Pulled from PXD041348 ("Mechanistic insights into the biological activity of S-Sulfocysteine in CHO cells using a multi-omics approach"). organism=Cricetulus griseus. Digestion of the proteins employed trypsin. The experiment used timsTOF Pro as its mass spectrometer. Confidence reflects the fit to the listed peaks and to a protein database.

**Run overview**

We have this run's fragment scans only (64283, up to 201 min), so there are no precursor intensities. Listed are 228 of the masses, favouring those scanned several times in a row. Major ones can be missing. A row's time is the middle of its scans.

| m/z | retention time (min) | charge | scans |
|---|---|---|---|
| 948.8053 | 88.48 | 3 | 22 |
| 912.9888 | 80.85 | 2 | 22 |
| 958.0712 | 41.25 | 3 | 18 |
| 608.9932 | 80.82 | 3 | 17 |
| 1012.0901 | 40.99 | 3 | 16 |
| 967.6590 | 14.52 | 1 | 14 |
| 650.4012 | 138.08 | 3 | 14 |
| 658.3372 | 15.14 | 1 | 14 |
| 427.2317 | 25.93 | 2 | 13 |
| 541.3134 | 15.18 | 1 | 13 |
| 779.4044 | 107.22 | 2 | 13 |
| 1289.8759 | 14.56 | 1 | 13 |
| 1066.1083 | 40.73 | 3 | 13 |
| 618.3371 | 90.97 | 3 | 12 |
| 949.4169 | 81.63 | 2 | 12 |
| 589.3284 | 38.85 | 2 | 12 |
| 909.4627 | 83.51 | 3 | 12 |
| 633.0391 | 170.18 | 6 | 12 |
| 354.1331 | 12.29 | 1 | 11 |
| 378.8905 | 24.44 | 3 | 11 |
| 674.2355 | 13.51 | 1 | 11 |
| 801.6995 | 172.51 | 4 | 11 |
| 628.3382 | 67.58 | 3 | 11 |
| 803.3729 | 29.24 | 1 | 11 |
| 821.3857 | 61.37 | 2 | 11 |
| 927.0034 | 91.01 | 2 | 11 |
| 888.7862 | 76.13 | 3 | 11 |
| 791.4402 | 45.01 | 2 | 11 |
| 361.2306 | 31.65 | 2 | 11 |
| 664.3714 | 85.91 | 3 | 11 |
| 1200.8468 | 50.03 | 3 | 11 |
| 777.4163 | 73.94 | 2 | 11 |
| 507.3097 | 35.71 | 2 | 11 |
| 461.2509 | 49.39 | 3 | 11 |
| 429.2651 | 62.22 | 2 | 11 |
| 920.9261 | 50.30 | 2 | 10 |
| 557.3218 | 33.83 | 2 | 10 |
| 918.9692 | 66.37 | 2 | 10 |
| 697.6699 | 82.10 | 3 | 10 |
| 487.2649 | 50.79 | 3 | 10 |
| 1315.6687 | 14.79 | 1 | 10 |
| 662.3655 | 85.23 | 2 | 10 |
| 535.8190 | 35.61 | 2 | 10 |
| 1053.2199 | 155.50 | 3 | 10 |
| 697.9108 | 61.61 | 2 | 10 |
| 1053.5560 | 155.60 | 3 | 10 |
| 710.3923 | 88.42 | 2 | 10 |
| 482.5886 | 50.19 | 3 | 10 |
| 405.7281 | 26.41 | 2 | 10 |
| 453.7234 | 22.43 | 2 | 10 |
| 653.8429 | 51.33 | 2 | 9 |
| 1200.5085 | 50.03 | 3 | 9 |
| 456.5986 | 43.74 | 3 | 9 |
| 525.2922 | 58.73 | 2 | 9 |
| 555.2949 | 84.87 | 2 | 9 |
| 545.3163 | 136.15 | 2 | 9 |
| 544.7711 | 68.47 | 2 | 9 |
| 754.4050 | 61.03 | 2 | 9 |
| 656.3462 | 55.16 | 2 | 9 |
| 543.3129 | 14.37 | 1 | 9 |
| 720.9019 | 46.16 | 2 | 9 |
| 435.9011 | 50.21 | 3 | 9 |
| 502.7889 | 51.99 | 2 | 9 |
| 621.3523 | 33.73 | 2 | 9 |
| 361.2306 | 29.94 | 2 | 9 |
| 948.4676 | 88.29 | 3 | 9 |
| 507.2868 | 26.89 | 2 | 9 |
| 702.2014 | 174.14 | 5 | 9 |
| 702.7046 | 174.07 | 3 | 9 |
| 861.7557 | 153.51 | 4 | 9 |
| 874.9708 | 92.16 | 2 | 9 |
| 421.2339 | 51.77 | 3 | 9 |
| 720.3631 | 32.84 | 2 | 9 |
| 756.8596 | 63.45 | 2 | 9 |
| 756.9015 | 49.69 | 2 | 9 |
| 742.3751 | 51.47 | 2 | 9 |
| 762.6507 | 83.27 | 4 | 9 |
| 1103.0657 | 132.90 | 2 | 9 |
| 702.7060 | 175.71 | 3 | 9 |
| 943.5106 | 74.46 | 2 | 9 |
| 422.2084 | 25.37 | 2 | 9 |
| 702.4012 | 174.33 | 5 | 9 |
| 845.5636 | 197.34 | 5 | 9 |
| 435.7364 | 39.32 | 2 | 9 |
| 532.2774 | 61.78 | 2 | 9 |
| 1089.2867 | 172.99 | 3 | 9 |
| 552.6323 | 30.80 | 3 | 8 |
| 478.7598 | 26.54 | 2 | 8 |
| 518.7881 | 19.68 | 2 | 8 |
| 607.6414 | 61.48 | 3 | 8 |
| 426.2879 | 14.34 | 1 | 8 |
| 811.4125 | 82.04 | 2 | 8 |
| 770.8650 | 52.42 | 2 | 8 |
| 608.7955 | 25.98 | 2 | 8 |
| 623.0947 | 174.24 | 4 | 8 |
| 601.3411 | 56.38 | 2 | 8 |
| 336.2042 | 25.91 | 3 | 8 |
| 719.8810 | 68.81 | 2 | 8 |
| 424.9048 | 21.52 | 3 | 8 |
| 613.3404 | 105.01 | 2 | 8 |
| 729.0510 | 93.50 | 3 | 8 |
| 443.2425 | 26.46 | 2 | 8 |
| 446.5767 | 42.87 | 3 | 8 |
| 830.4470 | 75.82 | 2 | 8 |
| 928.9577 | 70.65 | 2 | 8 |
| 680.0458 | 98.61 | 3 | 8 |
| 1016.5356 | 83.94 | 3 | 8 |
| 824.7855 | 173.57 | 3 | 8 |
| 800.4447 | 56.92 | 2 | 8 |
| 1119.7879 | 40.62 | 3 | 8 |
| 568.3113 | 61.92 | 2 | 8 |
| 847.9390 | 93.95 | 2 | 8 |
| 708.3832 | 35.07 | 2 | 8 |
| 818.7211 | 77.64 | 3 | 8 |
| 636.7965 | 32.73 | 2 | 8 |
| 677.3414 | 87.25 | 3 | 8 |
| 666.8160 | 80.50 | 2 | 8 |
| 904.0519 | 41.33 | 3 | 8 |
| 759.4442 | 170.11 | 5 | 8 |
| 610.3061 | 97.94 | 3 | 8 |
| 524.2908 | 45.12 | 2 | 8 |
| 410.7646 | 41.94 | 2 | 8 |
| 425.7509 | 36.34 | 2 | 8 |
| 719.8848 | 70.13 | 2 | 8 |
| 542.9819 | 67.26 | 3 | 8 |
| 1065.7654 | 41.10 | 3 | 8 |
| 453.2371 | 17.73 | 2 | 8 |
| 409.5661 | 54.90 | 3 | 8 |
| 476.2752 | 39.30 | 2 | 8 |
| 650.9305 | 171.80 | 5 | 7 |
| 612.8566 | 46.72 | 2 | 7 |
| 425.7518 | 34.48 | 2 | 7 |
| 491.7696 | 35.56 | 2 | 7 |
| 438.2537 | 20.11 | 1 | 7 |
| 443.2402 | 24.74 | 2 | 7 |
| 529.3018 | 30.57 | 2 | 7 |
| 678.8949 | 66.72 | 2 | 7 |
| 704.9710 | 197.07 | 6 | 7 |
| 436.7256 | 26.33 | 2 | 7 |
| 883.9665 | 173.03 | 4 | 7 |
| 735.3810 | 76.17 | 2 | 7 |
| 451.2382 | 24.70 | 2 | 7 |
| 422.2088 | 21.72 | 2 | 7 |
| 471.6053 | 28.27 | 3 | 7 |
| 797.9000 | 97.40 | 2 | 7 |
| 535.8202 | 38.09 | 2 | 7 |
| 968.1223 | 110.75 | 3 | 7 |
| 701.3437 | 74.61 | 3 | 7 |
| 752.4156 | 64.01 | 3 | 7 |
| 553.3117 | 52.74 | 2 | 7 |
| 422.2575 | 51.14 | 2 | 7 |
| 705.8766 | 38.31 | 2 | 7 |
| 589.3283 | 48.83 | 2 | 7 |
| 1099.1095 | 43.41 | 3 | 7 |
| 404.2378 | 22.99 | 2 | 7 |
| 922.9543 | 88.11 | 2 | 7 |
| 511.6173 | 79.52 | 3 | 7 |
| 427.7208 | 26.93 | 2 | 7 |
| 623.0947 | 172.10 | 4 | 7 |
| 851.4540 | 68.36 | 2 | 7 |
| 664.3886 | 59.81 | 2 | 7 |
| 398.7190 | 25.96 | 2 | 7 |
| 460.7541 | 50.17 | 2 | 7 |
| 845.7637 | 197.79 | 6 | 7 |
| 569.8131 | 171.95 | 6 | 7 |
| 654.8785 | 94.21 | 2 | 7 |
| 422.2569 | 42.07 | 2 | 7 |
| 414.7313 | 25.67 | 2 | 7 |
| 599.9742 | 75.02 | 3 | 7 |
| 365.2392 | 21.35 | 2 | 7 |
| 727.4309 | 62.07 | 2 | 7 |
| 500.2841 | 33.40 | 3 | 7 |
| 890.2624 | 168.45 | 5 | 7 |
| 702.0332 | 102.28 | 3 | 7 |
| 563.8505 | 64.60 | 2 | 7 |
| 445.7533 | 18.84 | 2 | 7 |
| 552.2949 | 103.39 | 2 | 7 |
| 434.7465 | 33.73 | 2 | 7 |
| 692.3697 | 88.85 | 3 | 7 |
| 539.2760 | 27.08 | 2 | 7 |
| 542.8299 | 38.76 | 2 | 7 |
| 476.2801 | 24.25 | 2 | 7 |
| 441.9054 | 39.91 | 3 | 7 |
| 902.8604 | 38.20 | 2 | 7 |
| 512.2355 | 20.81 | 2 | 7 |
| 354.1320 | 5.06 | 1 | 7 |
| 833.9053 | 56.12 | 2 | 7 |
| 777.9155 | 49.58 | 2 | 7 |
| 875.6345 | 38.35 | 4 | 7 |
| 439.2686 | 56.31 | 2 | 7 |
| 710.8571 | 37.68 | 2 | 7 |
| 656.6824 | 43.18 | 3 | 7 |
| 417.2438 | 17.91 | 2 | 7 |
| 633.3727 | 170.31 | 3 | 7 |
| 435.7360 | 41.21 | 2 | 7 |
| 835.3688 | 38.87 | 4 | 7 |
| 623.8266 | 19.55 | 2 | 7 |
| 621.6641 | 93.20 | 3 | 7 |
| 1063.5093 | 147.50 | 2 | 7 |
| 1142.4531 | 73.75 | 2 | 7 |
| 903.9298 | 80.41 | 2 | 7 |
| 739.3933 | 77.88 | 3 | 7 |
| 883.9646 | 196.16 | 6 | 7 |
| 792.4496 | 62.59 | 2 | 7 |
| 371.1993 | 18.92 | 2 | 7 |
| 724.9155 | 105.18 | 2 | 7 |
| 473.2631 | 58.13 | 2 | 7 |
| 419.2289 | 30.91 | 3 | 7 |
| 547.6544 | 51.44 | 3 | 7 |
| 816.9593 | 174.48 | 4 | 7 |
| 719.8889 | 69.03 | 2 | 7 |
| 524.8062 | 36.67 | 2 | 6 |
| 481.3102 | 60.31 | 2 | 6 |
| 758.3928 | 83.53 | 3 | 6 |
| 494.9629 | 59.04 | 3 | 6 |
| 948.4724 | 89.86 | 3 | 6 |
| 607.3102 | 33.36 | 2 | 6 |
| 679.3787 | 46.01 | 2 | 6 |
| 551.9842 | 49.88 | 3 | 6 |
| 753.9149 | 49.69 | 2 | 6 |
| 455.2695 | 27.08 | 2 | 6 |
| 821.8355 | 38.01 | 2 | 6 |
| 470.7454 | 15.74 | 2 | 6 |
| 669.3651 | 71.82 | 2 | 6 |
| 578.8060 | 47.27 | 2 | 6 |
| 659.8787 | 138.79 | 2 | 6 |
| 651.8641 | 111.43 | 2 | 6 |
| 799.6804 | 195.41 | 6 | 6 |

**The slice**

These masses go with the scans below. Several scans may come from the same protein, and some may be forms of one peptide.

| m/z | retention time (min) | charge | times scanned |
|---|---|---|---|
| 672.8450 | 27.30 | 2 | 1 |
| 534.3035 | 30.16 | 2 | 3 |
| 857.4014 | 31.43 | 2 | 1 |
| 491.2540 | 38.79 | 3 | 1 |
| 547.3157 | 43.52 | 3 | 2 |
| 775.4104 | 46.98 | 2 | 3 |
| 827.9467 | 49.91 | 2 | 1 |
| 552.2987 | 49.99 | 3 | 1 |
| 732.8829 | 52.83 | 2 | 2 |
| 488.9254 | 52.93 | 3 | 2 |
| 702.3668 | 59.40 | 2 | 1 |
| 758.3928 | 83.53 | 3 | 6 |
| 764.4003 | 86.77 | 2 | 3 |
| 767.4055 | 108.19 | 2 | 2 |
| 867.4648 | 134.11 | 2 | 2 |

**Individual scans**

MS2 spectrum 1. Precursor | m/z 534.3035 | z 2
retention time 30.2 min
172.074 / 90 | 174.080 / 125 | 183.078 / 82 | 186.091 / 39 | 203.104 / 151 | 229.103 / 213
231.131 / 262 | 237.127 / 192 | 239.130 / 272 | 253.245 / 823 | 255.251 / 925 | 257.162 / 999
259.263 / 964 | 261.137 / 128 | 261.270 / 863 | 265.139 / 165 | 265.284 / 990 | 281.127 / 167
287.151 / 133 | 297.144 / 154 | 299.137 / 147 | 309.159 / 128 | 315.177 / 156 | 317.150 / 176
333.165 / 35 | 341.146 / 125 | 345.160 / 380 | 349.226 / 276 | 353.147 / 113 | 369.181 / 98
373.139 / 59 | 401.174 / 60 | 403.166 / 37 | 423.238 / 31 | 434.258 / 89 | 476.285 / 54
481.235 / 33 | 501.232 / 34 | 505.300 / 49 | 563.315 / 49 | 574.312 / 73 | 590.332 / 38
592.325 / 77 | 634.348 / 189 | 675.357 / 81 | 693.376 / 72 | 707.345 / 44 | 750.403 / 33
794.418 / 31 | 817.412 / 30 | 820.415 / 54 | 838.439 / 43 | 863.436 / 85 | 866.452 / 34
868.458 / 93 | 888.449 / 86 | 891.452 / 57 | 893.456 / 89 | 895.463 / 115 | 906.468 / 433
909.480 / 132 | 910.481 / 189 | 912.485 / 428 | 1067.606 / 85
Assignments: 476.29 y4+, 563.32 y5+ +S, 634.35 y6+ +A, 434.26 b1+ +[+304.2071]-E, 505.30 b2+ +A, 592.33 b3+ +S, 693.38 b4+ +T, 794.42 b5+ +T, 257.16 y2-NH3+, 574.31 b3-H2O+, 675.36 b4-H2O+, 1067.61 parent+
Best match: [+304.2071]-EASTTVR - fairly high, 90%
Source protein: Nodal modulator 1 (LOC100752363, A0A3L7HFY2)

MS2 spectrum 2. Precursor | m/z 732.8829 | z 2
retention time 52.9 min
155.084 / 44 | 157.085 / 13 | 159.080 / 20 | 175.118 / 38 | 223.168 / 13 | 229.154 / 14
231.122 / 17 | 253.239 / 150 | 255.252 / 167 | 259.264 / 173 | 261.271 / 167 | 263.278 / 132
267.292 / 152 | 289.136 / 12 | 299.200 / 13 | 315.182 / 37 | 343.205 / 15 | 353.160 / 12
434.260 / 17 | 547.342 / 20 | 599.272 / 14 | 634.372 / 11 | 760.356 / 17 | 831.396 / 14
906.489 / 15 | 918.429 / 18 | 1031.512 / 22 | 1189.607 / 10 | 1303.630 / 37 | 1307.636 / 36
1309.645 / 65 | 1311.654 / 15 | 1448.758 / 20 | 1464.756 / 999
Assignments: 175.12 y1+ +R, 760.36 y8+, 831.40 y9+ +A, 918.43 y10+ +S, 1031.51 y11+ +L, 434.26 b1+ +[+304.2071]-E, 547.34 b2+ +L, 634.37 b3+ +S, 906.49 b7+, 1189.61 b10+ +PGE, 599.27 y6-NH3+, 1464.76 parent+
Best match: [+304.2071]-ELSAGSGPGETR - fairly high, 90%
Source protein: Band 4.1-like protein 2 (Epb41l2, A0A061IIW3)

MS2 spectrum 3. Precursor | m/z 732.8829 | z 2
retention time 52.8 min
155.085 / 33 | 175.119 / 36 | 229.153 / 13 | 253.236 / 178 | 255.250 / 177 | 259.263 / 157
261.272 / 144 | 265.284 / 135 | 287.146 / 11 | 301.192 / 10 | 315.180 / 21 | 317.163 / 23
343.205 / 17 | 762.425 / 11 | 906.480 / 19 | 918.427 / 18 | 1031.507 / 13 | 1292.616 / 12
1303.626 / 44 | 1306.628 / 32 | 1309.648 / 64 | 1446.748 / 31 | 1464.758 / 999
Same precursor as scan 2 and at about the same time. The peaks in common include scan 2's b7+, y1+, y10+ and y11+.
Assignments: 175.12 y1+ +R, 918.43 y10+, 1031.51 y11+ +L, 762.43 b5+, 906.48 b7+ +SG, 1464.76 parent+
Best match: [+304.2071]-ELSAGSGPGETR - fairly high, 90%
Source protein: Band 4.1-like protein 2 (Epb41l2, A0A061IIW3)

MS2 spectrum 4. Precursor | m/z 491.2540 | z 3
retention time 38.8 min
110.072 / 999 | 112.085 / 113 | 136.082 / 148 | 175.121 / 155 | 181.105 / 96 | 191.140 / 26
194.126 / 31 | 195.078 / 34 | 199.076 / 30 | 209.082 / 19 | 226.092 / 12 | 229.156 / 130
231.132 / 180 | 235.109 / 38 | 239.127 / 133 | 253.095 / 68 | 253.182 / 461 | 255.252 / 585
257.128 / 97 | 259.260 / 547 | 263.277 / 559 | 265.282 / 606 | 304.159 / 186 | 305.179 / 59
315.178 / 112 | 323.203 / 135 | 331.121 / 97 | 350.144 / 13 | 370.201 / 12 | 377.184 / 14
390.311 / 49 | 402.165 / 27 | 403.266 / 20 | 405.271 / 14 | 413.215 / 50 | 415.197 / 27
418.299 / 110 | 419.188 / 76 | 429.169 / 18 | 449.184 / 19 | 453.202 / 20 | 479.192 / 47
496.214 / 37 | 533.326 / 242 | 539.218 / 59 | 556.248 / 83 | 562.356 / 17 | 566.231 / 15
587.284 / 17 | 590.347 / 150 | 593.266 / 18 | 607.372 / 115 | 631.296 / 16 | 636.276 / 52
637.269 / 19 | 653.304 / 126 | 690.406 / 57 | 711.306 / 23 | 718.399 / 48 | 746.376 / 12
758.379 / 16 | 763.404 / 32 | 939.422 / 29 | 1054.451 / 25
Assignments: 175.12 y1+ +R, 304.16 y2+ +E, 419.19 y3+ +D, 556.25 y4+ +H, 653.30 y5+ +P, 939.42 y8+ +GQT, 1054.45 y9+ +D, 418.30 b1+ +[+304.2071]-L, 533.33 b2+ +D, 590.35 b3+ +G, 718.40 b4+ +Q, 402.17 y3-NH3+, 539.22 y4-NH3+, 636.28 y5-NH3+, 390.31 a1+, 562.36 a3+, 690.41 a4+, 350.14 internal PHD, 479.19 internal PHDE, 110.07 imm H
Best match: [+304.2071]-LDGQTPHDER - high, 99%
Source protein: SWI/SNF-related matrix-associated actin-dependent regulator of chromatin subfamily A member 5 isoform X2 (Smarca5, A0A9J7JHL2)

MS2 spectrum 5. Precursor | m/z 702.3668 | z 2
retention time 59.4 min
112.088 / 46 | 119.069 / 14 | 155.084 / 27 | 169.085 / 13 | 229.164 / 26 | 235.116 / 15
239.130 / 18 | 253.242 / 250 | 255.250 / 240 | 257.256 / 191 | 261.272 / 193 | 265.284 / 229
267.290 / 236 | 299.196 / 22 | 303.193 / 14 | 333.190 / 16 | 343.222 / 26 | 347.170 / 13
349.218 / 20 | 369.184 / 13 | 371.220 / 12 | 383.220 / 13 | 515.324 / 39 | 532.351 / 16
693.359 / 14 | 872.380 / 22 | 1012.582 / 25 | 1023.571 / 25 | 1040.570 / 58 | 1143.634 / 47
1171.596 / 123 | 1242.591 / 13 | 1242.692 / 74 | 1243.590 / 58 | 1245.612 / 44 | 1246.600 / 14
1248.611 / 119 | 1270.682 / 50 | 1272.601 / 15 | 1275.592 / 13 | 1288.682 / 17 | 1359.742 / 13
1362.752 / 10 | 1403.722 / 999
Assignments: 872.38 y8+, 532.35 b2+ +[+304.2071]-AR, 1040.57 b7+, 1270.68 b9+ +MV, 515.32 b2-NH3+, 1023.57 b7-NH3+, 1012.58 a7+, 1242.69 a9+, 693.36 parent-H2O++, 1403.72 parent+, 112.09 imm R-NH3
Best match: [+304.2071]-ARPPGQEMVD - medium, 65%
Source protein: Nodal modulator 1 (LOC100752363, A0A3L7HFY2), if the peptide is right

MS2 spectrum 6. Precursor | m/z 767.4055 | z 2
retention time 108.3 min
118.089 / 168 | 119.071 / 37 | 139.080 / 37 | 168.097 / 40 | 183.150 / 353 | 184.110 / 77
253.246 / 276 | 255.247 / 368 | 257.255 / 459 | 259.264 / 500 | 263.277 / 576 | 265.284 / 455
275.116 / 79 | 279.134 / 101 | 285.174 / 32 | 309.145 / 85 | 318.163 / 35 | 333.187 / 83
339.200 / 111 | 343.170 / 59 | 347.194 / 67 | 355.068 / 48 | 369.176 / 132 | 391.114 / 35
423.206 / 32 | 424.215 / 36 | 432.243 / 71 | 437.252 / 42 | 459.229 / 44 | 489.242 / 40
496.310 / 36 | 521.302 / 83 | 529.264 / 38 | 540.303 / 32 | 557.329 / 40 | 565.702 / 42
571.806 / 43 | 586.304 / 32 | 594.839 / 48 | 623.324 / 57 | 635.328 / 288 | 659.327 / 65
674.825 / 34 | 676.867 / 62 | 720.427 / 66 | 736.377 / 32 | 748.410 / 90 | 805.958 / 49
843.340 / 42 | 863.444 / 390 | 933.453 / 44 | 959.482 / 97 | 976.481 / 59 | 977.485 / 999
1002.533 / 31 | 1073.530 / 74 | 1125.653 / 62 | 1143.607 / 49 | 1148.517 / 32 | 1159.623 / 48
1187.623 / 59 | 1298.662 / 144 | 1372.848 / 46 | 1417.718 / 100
Assignments: 347.19 y3+ +QTV, 557.33 y5+ +PI, 635.33 b3+ +[+304.2071]-SEN, 748.41 b4+ +L, 863.44 b5+ +D, 977.49 b6+ +N, 1187.62 b8+ +PI, 540.30 y5-NH3+, 959.48 b6-H2O+, 1298.66 b9-NH3+, 1159.62 a8+, 339.20 internal PIQ
Best match: [+304.2071]-SENLDNPIQTV - high, 98%
Source protein: Nodal modulator 1 (LOC100752363, A0A3L7HFY2)

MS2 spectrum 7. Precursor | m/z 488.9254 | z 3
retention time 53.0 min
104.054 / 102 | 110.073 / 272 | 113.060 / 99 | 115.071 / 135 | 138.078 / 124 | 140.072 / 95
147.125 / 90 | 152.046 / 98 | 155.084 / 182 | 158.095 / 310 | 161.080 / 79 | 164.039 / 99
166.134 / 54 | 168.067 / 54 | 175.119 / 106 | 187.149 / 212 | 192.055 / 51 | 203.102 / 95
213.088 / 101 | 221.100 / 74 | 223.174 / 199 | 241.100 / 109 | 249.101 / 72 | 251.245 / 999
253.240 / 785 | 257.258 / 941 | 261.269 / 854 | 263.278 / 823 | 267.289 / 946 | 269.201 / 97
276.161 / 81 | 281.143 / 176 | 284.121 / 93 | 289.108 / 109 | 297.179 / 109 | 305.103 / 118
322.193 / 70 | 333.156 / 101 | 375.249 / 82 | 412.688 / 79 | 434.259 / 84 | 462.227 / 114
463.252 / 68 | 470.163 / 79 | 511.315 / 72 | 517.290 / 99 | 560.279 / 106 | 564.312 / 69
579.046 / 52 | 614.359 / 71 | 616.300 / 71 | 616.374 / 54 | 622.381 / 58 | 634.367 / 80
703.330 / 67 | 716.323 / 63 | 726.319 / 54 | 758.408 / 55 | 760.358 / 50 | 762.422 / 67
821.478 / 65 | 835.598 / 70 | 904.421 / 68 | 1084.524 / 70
Same neutral mass as scan 2, in a different charge state and at about the same time. Recurring here: scan 2's b1+, b3+, y1+ and y8+.
Assignments: 175.12 y1+ +R, 276.16 y2+ +T, 462.23 y4+ +GE, 616.30 y6+ +GP, 703.33 y7+ +S, 760.36 y8+ +G, 434.26 b1+ +[+304.2071]-E, 634.37 b3+ +LS, 762.42 b5+ +AG, 158.10 y1-NH3+
Best match: [+304.2071]-ELSAGSGPGETR - fairly high, 90%
Source protein: Band 4.1-like protein 2 (Epb41l2, A0A061IIW3)

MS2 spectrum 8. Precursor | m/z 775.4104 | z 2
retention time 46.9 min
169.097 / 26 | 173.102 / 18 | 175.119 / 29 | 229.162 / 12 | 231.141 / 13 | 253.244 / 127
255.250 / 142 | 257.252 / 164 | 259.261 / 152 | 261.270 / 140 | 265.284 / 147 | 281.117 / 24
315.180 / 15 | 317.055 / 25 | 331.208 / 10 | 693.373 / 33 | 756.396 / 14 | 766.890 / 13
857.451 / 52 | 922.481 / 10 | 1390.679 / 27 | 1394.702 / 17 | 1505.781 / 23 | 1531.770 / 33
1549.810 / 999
Assignments: 175.12 y1+ +R, 331.21 y3+ +GV, 756.40 y7+, 857.45 y8+ +T, 693.37 b4+, 922.48 b6+ +TQ, 766.89 parent-NH3++, 1549.81 parent+
Best match: [+304.2071]-TTADTQPAEGVR - fairly high, 90%
Source protein: Band 4.1-like protein 2 (Epb41l2, A0A061IIW3)

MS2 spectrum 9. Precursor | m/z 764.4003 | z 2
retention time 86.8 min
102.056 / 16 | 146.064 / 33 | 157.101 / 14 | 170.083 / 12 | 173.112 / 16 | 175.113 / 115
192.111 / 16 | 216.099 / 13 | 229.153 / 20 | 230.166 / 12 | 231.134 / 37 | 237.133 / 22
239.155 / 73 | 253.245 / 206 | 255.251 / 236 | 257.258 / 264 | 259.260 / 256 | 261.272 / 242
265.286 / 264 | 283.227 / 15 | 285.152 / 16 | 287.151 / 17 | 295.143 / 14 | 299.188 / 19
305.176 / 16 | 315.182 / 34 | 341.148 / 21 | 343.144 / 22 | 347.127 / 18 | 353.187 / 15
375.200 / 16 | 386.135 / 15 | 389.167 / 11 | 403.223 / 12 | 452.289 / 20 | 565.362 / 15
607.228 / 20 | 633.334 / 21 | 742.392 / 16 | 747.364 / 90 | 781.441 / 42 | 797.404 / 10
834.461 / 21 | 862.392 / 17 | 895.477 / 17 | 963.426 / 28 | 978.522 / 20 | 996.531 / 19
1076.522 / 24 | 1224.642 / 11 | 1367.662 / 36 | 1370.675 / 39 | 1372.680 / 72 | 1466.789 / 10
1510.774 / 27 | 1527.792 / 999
Assignments: 747.36 y6+, 862.39 y7+ +D, 963.43 y8+ +T, 1076.52 y9+ +I, 452.29 b1+ +[+304.2071]-F, 565.36 b2+ +I, 781.44 b4+ +TD, 895.48 b5+ +N, 996.53 b6+ +T, 1224.64 b8+ +VE, 978.52 b6-H2O+, 1527.79 parent+, 102.06 imm E
Best match: [+304.2071]-FITDNTVEER - fairly high, 90%
Source protein: SWI/SNF-related matrix-associated actin-dependent regulator of chromatin subfamily A member 5 isoform X2 (Smarca5, A0A9J7JHL2)

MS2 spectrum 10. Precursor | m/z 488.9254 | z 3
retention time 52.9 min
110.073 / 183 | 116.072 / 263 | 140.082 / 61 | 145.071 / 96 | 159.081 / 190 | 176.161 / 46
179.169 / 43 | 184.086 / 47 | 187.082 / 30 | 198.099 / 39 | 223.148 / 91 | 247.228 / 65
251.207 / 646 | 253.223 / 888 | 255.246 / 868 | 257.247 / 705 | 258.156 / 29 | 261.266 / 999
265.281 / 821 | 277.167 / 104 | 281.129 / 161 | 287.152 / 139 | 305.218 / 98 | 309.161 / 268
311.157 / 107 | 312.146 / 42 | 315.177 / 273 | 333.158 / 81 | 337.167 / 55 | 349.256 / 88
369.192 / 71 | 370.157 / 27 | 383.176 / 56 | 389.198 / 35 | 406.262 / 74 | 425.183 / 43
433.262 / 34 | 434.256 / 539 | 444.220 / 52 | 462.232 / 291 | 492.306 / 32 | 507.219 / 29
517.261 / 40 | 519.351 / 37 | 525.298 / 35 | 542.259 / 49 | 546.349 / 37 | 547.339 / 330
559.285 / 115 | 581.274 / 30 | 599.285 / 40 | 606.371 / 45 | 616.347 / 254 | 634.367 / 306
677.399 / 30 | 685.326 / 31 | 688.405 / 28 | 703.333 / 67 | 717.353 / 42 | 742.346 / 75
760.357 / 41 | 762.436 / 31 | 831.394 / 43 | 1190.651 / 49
Same precursor as scan 7 and at about the same time. Recurring here: scan 7's b1+, b3+, b5+, y4+, y7+ and y8+.
Assignments: 462.23 y4+, 559.29 y5+ +P, 703.33 y7+ +SG, 760.36 y8+ +G, 831.39 y9+ +A, 434.26 b1+ +[+304.2071]-E, 547.34 b2+ +L, 634.37 b3+ +S, 762.44 b5+ +AG, 258.16 y2-H2O+, 444.22 y4-H2O+, 542.26 y5-NH3+, 599.29 y6-NH3+, 685.33 y7-H2O+, 742.35 y8-H2O+, 406.26 a1+, 519.35 a2+, 606.37 a3+
Best match: [+304.2071]-ELSAGSGPGETR - high, 99%
Source protein: Band 4.1-like protein 2 (Epb41l2, A0A061IIW3)

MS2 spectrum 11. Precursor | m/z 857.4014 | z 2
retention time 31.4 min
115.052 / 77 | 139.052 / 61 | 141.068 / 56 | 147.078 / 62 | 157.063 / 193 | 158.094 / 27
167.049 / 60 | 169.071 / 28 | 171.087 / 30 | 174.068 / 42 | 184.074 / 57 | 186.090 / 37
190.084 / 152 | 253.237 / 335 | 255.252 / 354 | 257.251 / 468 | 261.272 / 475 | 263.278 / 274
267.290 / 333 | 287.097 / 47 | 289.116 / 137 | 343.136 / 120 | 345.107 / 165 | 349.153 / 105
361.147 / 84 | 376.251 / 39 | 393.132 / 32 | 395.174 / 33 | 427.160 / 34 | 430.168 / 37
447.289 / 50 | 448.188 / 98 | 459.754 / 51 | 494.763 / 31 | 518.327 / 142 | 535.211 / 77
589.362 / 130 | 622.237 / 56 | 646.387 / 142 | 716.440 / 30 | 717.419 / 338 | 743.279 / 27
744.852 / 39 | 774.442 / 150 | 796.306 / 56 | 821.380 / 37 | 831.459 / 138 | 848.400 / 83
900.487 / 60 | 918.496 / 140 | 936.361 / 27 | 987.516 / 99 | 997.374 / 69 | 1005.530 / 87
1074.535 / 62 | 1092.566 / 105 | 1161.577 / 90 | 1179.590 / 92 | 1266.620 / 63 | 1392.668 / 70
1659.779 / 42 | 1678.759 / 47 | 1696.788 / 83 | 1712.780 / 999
Assignments: 190.08 y2+ +GN, 361.15 y5+ +GGG, 535.21 y7+ +SS, 622.24 y8+ +S, 796.31 y10+ +SS, 997.37 y13+ +GGS, 376.25 b1+ +[+304.2071]-A, 447.29 b2+ +A, 518.33 b3+ +A, 589.36 b4+ +A, 646.39 b5+ +G, 717.42 b6+ +A, 774.44 b7+ +G, 831.46 b8+ +G, 918.50 b9+ +S, 1005.53 b10+ +S, 1092.57 b11+ +S, 1179.59 b12+ +S, 1266.62 b13+ +S, 287.10 y4-NH3+, 430.17 y6-H2O+, 900.49 b9-H2O+, 987.52 b10-H2O+, 1074.54 b11-H2O+, 1161.58 b12-H2O+, 1392.67 b15-H2O+, 848.40 parent-H2O++, 289.12 internal GGSS
Best match: [+304.2071]-AAAAGAGGSSSSSSGGGGN - high, 99%
Source protein: SWI/SNF-related matrix-associated actin-dependent regulator of chromatin subfamily A member 5 isoform X2 (Smarca5, A0A9J7JHL2)

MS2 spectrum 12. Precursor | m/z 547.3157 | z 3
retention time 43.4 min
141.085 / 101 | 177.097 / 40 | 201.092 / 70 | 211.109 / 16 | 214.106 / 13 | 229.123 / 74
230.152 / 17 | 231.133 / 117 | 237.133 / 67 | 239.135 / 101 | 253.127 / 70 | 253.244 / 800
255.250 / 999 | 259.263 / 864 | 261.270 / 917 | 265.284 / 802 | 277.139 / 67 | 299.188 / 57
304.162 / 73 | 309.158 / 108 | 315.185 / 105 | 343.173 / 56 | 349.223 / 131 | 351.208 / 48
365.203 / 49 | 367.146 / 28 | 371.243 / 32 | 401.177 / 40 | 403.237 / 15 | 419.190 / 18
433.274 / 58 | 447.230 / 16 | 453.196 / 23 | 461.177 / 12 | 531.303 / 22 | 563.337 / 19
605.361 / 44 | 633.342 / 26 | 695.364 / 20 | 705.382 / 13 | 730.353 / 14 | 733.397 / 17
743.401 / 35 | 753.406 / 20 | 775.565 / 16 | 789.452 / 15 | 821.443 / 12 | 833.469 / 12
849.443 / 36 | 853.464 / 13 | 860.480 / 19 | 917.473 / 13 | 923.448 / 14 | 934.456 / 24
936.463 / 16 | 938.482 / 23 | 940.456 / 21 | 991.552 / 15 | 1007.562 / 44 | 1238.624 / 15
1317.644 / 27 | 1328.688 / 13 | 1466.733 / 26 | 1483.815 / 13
Assignments: 304.16 y2+ +ER, 419.19 y3+ +D, 1007.56 y6+ +VGK[+304.2071], 433.27 b1+ +[+304.2071]-Q, 633.34 b3+ +AE, 789.45 b5+ +VG, 733.40 b8++ +K[+304.2071]DE, 401.18 y3-H2O+, 201.09 y3-H2O++, 833.47 y4-H2O+, 605.36 a3+
Best match: [+304.2071]-QAEVGK[+304.2071]DER - fairly high, 90%
Source protein: Band 4.1-like protein 2 (Epb41l2, A0A061IIW3)

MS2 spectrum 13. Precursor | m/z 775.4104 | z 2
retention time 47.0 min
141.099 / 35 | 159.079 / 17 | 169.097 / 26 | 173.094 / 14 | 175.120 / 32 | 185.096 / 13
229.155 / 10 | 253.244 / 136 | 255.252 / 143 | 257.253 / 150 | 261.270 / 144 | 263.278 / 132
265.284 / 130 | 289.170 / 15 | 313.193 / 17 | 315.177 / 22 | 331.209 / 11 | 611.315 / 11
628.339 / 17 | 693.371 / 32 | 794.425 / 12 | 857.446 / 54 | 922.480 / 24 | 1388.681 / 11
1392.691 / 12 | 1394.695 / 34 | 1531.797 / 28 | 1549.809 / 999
Same precursor as scan 8 and at about the same time. Recurring here: scan 8's b4+, b6+, y1+, y3+ and y8+.
Assignments: 175.12 y1+ +R, 331.21 y3+ +GV, 628.34 y6+ +PAE, 857.45 y8+ +TQ, 693.37 b4+, 794.43 b5+ +T, 922.48 b6+ +Q, 611.32 y6-NH3+, 1549.81 parent+
Best match: [+304.2071]-TTADTQPAEGVR - fairly high, 90%
Source protein: Band 4.1-like protein 2 (Epb41l2, A0A061IIW3)

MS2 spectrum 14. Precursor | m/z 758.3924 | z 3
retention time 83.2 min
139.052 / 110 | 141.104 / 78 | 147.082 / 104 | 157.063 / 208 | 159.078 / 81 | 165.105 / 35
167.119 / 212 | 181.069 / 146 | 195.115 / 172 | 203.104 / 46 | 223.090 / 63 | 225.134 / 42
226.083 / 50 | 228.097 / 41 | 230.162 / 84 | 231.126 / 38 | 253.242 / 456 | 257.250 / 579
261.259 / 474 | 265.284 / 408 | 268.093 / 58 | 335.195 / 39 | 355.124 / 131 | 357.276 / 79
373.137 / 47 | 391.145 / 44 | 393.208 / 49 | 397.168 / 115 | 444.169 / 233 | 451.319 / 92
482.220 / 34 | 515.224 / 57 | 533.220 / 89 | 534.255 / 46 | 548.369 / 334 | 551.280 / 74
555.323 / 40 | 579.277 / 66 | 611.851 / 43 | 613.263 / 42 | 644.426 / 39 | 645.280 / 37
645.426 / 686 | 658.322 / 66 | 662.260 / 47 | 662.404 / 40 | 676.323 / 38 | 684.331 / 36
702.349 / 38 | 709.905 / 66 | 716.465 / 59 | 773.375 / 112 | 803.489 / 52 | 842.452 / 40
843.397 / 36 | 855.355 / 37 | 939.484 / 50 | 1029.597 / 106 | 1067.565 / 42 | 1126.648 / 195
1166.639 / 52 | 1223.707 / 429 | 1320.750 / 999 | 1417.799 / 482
Assignments: 451.32 y1+ +K[+304.2071], 548.37 y2+ +P, 645.43 y3+ +P, 716.47 y4+ +A, 803.49 y5+ +S, 1029.60 y7+ +PE, 1126.65 y8+ +P, 1223.71 y9+ +P, 1320.75 y10+ +P, 1417.80 y11+ +P, 391.15 b4+, 533.22 b6+ +AA, 662.26 b7+ +E, 373.14 b4-H2O+, 444.17 b5-H2O+, 159.08 internal SA, 579.28 internal PPPESA
Best match: [+42.0106]-SSSSAAEPPPPPPPESAPPK[+304.2071] - high, 99%
Source protein: SWI/SNF-related matrix-associated actin-dependent regulator of chromatin subfamily A member 5 isoform X2 (Smarca5, A0A9J7JHL2)

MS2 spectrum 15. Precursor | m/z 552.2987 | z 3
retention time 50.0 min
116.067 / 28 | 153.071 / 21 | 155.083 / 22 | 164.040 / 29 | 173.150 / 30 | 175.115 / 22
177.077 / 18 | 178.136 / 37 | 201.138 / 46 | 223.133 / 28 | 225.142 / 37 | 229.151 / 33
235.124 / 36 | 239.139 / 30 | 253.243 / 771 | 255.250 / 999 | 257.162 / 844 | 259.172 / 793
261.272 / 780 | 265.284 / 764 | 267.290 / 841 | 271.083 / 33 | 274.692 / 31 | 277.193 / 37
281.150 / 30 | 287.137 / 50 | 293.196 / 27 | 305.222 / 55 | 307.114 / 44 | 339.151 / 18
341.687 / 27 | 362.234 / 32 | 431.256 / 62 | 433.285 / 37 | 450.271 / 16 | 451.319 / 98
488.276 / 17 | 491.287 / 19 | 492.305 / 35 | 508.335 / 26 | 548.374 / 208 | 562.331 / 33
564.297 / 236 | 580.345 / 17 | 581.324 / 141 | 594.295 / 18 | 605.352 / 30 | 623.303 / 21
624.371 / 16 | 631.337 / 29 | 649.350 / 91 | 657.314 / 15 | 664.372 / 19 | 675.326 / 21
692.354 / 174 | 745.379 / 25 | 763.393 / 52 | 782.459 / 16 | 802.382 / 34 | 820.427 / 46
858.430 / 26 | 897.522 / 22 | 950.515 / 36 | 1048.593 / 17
Assignments: 451.32 y1+ +K[+304.2071], 548.37 y2+ +P, 274.69 y2++, 362.23 b1+ +[+304.2071]-G, 564.30 b3+ +SD, 692.35 b4+ +Q, 763.39 b5+ +A, 820.43 b6+ +G, 431.26 b2-H2O+, 675.33 b4-NH3+, 745.38 b5-H2O+
Best match: [+304.2071]-GSDQAGADTPK[+304.2071] - fairly high, 90%
Source protein: Band 4.1-like protein 2 (Epb41l2, A0A061IIW3)

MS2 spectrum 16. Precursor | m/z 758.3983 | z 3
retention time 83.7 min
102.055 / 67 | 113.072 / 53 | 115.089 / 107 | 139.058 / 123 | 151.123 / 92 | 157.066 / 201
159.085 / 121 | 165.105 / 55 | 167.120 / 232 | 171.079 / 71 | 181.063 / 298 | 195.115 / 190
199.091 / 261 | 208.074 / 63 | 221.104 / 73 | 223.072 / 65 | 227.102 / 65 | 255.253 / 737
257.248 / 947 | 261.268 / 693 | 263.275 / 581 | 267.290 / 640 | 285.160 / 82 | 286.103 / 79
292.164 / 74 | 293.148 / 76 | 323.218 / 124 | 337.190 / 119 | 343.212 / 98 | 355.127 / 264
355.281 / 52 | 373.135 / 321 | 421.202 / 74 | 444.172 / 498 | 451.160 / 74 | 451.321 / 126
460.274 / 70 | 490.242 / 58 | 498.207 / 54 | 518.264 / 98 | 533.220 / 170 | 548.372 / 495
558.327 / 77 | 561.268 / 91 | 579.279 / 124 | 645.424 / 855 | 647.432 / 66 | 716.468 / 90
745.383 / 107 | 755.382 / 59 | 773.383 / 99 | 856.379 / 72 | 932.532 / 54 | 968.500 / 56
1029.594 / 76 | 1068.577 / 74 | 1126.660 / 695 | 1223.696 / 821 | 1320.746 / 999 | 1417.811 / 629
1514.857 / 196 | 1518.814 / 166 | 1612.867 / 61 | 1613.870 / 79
Same precursor as scan 14. Shared peaks include scan 14's y2+, y3+, y4+, y7+, y8+, y9+, y10+ and y11+.
Assignments: 451.32 y1+ +K[+304.2071], 548.37 y2+ +P, 645.42 y3+ +P, 323.22 y3++, 716.47 y4+ +A, 932.53 y6+ +ES, 1029.59 y7+ +P, 1126.66 y8+ +P, 1223.70 y9+ +P, 1320.75 y10+ +P, 1417.81 y11+ +P, 1514.86 y12+ +P, 533.22 b6+, 856.38 b9+ +EPP, 286.10 b3-H2O+, 373.14 b4-H2O+, 444.17 b5-H2O+, 102.06 a1+, 167.12 internal PP-CO, 195.12 internal PP, 227.10 internal EP, 292.16 internal PPP, 518.26 internal PPPPE, 579.28 internal PPPESA
Best match: [+42.0106]-SSSSAAEPPPPPPPESAPPK[+304.2071] - fairly high, 90%
Source protein: SWI/SNF-related matrix-associated actin-dependent regulator of chromatin subfamily A member 5 isoform X2 (Smarca5, A0A9J7JHL2)

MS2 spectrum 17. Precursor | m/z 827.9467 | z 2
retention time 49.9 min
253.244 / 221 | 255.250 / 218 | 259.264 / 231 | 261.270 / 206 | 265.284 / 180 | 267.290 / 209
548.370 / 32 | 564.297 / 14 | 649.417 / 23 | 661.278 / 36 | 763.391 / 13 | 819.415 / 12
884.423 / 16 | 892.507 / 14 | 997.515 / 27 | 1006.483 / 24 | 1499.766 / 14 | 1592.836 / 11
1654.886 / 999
Same neutral mass as scan 15, at another charge and at about the same time. Shared peaks include scan 15's b3+, b5+ and y2+.
Assignments: 548.37 y2+ +PK[+304.2071], 649.42 y3+ +T, 892.51 y6+ +GAD, 564.30 b3+ +[+304.2071]-GSD, 763.39 b5+ +QA, 1006.48 b8+ +GAD, 1654.89 parent+
Best match: [+304.2071]-GSDQAGADTPK[+304.2071] - fairly high, 90%
Source protein: Band 4.1-like protein 2 (Epb41l2, A0A061IIW3)

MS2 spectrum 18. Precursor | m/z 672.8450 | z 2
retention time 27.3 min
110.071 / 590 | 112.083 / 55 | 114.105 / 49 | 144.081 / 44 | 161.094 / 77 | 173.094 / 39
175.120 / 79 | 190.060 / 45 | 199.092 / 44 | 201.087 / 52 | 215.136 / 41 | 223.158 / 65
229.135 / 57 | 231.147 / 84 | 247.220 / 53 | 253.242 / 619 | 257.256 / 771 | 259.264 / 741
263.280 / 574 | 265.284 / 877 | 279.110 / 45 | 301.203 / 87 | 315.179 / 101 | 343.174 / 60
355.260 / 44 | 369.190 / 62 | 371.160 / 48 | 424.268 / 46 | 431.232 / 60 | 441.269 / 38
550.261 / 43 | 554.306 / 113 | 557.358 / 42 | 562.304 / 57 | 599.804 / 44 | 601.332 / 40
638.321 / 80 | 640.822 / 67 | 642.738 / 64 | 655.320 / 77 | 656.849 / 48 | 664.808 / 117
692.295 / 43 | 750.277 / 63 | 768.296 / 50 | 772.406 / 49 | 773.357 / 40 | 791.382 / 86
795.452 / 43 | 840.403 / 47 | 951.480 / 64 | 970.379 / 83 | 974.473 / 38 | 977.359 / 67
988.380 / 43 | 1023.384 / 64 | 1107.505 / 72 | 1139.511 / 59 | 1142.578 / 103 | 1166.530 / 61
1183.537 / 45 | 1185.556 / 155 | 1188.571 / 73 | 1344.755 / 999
Assignments: 175.12 y1+ +R, 554.31 y4+ +HIE, 840.40 y7+ +GND, 791.38 b5+, 110.07 imm H
Best match: [+304.2071]-AEGNDHIER - fairly high, 90%
Source protein: Nodal modulator 1 (LOC100752363, A0A3L7HFY2)

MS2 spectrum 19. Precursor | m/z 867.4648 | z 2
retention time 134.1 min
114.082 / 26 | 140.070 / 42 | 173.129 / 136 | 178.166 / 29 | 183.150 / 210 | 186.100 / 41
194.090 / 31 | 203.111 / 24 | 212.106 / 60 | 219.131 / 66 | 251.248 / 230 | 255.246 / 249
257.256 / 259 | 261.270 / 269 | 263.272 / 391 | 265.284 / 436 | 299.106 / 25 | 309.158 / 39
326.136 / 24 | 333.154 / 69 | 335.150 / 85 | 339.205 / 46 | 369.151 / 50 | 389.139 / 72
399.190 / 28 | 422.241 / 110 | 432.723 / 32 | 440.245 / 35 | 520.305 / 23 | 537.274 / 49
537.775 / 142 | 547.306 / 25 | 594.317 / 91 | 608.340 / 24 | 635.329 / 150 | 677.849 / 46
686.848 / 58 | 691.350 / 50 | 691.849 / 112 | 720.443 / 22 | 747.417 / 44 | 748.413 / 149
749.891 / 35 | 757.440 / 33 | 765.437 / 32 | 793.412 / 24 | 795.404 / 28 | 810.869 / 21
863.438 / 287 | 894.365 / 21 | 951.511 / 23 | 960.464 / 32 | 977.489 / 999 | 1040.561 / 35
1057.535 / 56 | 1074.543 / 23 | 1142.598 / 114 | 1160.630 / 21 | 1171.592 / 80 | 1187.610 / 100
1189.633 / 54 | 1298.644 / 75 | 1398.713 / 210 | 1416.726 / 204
Against scan 6, this peptide measures about 200.12 Da heavier. Recurring here: scan 6's b3+, b4+, b5+, b6+ and b8+. Shifted by that mass: scan 6's y3+ to 547.31 (y5+ here), y5+ to 757.44 (y7+ here).
Assignments: 219.13 y2+ +SL, 547.31 y5+ +QTV, 757.44 y7+ +PI, 635.33 b3+ +[+304.2071]-SEN, 748.41 b4+ +L, 863.44 b5+ +D, 977.49 b6+ +N, 1074.54 b7+ +P, 1187.61 b8+ +I, 1416.73 b10+ +QT, 960.46 b6-NH3+, 1298.64 b9-NH3+, 1398.71 b10-H2O+, 440.25 internal PIQT
Best match: [+304.2071]-SENLDNPIQTVSL - high, 99%
Source protein: Nodal modulator 1 (LOC100752363, A0A3L7HFY2)

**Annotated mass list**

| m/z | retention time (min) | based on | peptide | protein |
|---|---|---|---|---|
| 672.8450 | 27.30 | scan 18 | [+304.2071]-AEGNDHIER | Nodal modulator 1 (A0A3L7HFY2) |
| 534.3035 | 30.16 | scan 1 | [+304.2071]-EASTTVR | Nodal modulator 1 (A0A3L7HFY2) |
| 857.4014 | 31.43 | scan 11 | [+304.2071]-AAAAGAGGSSSSSSGGGGN | Smarca5 |
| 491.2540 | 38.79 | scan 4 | [+304.2071]-LDGQTPHDER | Smarca5 |
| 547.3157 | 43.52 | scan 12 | [+304.2071]-QAEVGK[+304.2071]DER | Epb41l2 |
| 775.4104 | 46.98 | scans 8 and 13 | [+304.2071]-TTADTQPAEGVR | Epb41l2 |
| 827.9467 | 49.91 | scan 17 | [+304.2071]-GSDQAGADTPK[+304.2071] | Epb41l2 |
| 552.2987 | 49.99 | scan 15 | [+304.2071]-GSDQAGADTPK[+304.2071] | Epb41l2 |
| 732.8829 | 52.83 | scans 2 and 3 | [+304.2071]-ELSAGSGPGETR | Epb41l2 |
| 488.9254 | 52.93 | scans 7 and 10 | [+304.2071]-ELSAGSGPGETR | Epb41l2 |
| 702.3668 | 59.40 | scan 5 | [+304.2071]-ARPPGQEMVD (uncertain) | Nodal modulator 1 (A0A3L7HFY2), if the peptide is right |
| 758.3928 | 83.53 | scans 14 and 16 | [+42.0106]-SSSSAAEPPPPPPPESAPPK[+304.2071] | Smarca5 |
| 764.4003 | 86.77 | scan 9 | [+304.2071]-FITDNTVEER | Smarca5 |
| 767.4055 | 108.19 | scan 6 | [+304.2071]-SENLDNPIQTV | Nodal modulator 1 (A0A3L7HFY2) |
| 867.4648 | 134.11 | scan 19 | [+304.2071]-SENLDNPIQTVSL | Nodal modulator 1 (A0A3L7HFY2) |

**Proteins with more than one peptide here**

- Scans 1, 6, 18 and 19: 4 peptides of Nodal modulator 1 (LOC100752363, A0A3L7HFY2). These scans cover residues 189-195, 1015-1023 and 1075-1087 of its 1217 residues. Scan 5 may belong here too.
- Scans 2, 3, 7, 8, 10, 12, 13, 15 and 17: 4 peptides of Band 4.1-like protein 2 (Epb41l2, A0A061IIW3). These scans cover residues 14-24, 153-164, 740-748 and 758-769 of its 1050 residues.
- Scans 4, 9, 11, 14 and 16: 4 peptides of SWI/SNF-related matrix-associated actin-dependent regulator of chromatin subfamily A member 5 isoform X2 (Smarca5, A0A9J7JHL2). These scans cover residues 2-40, 537-546 and 615-624 of its 1060 residues.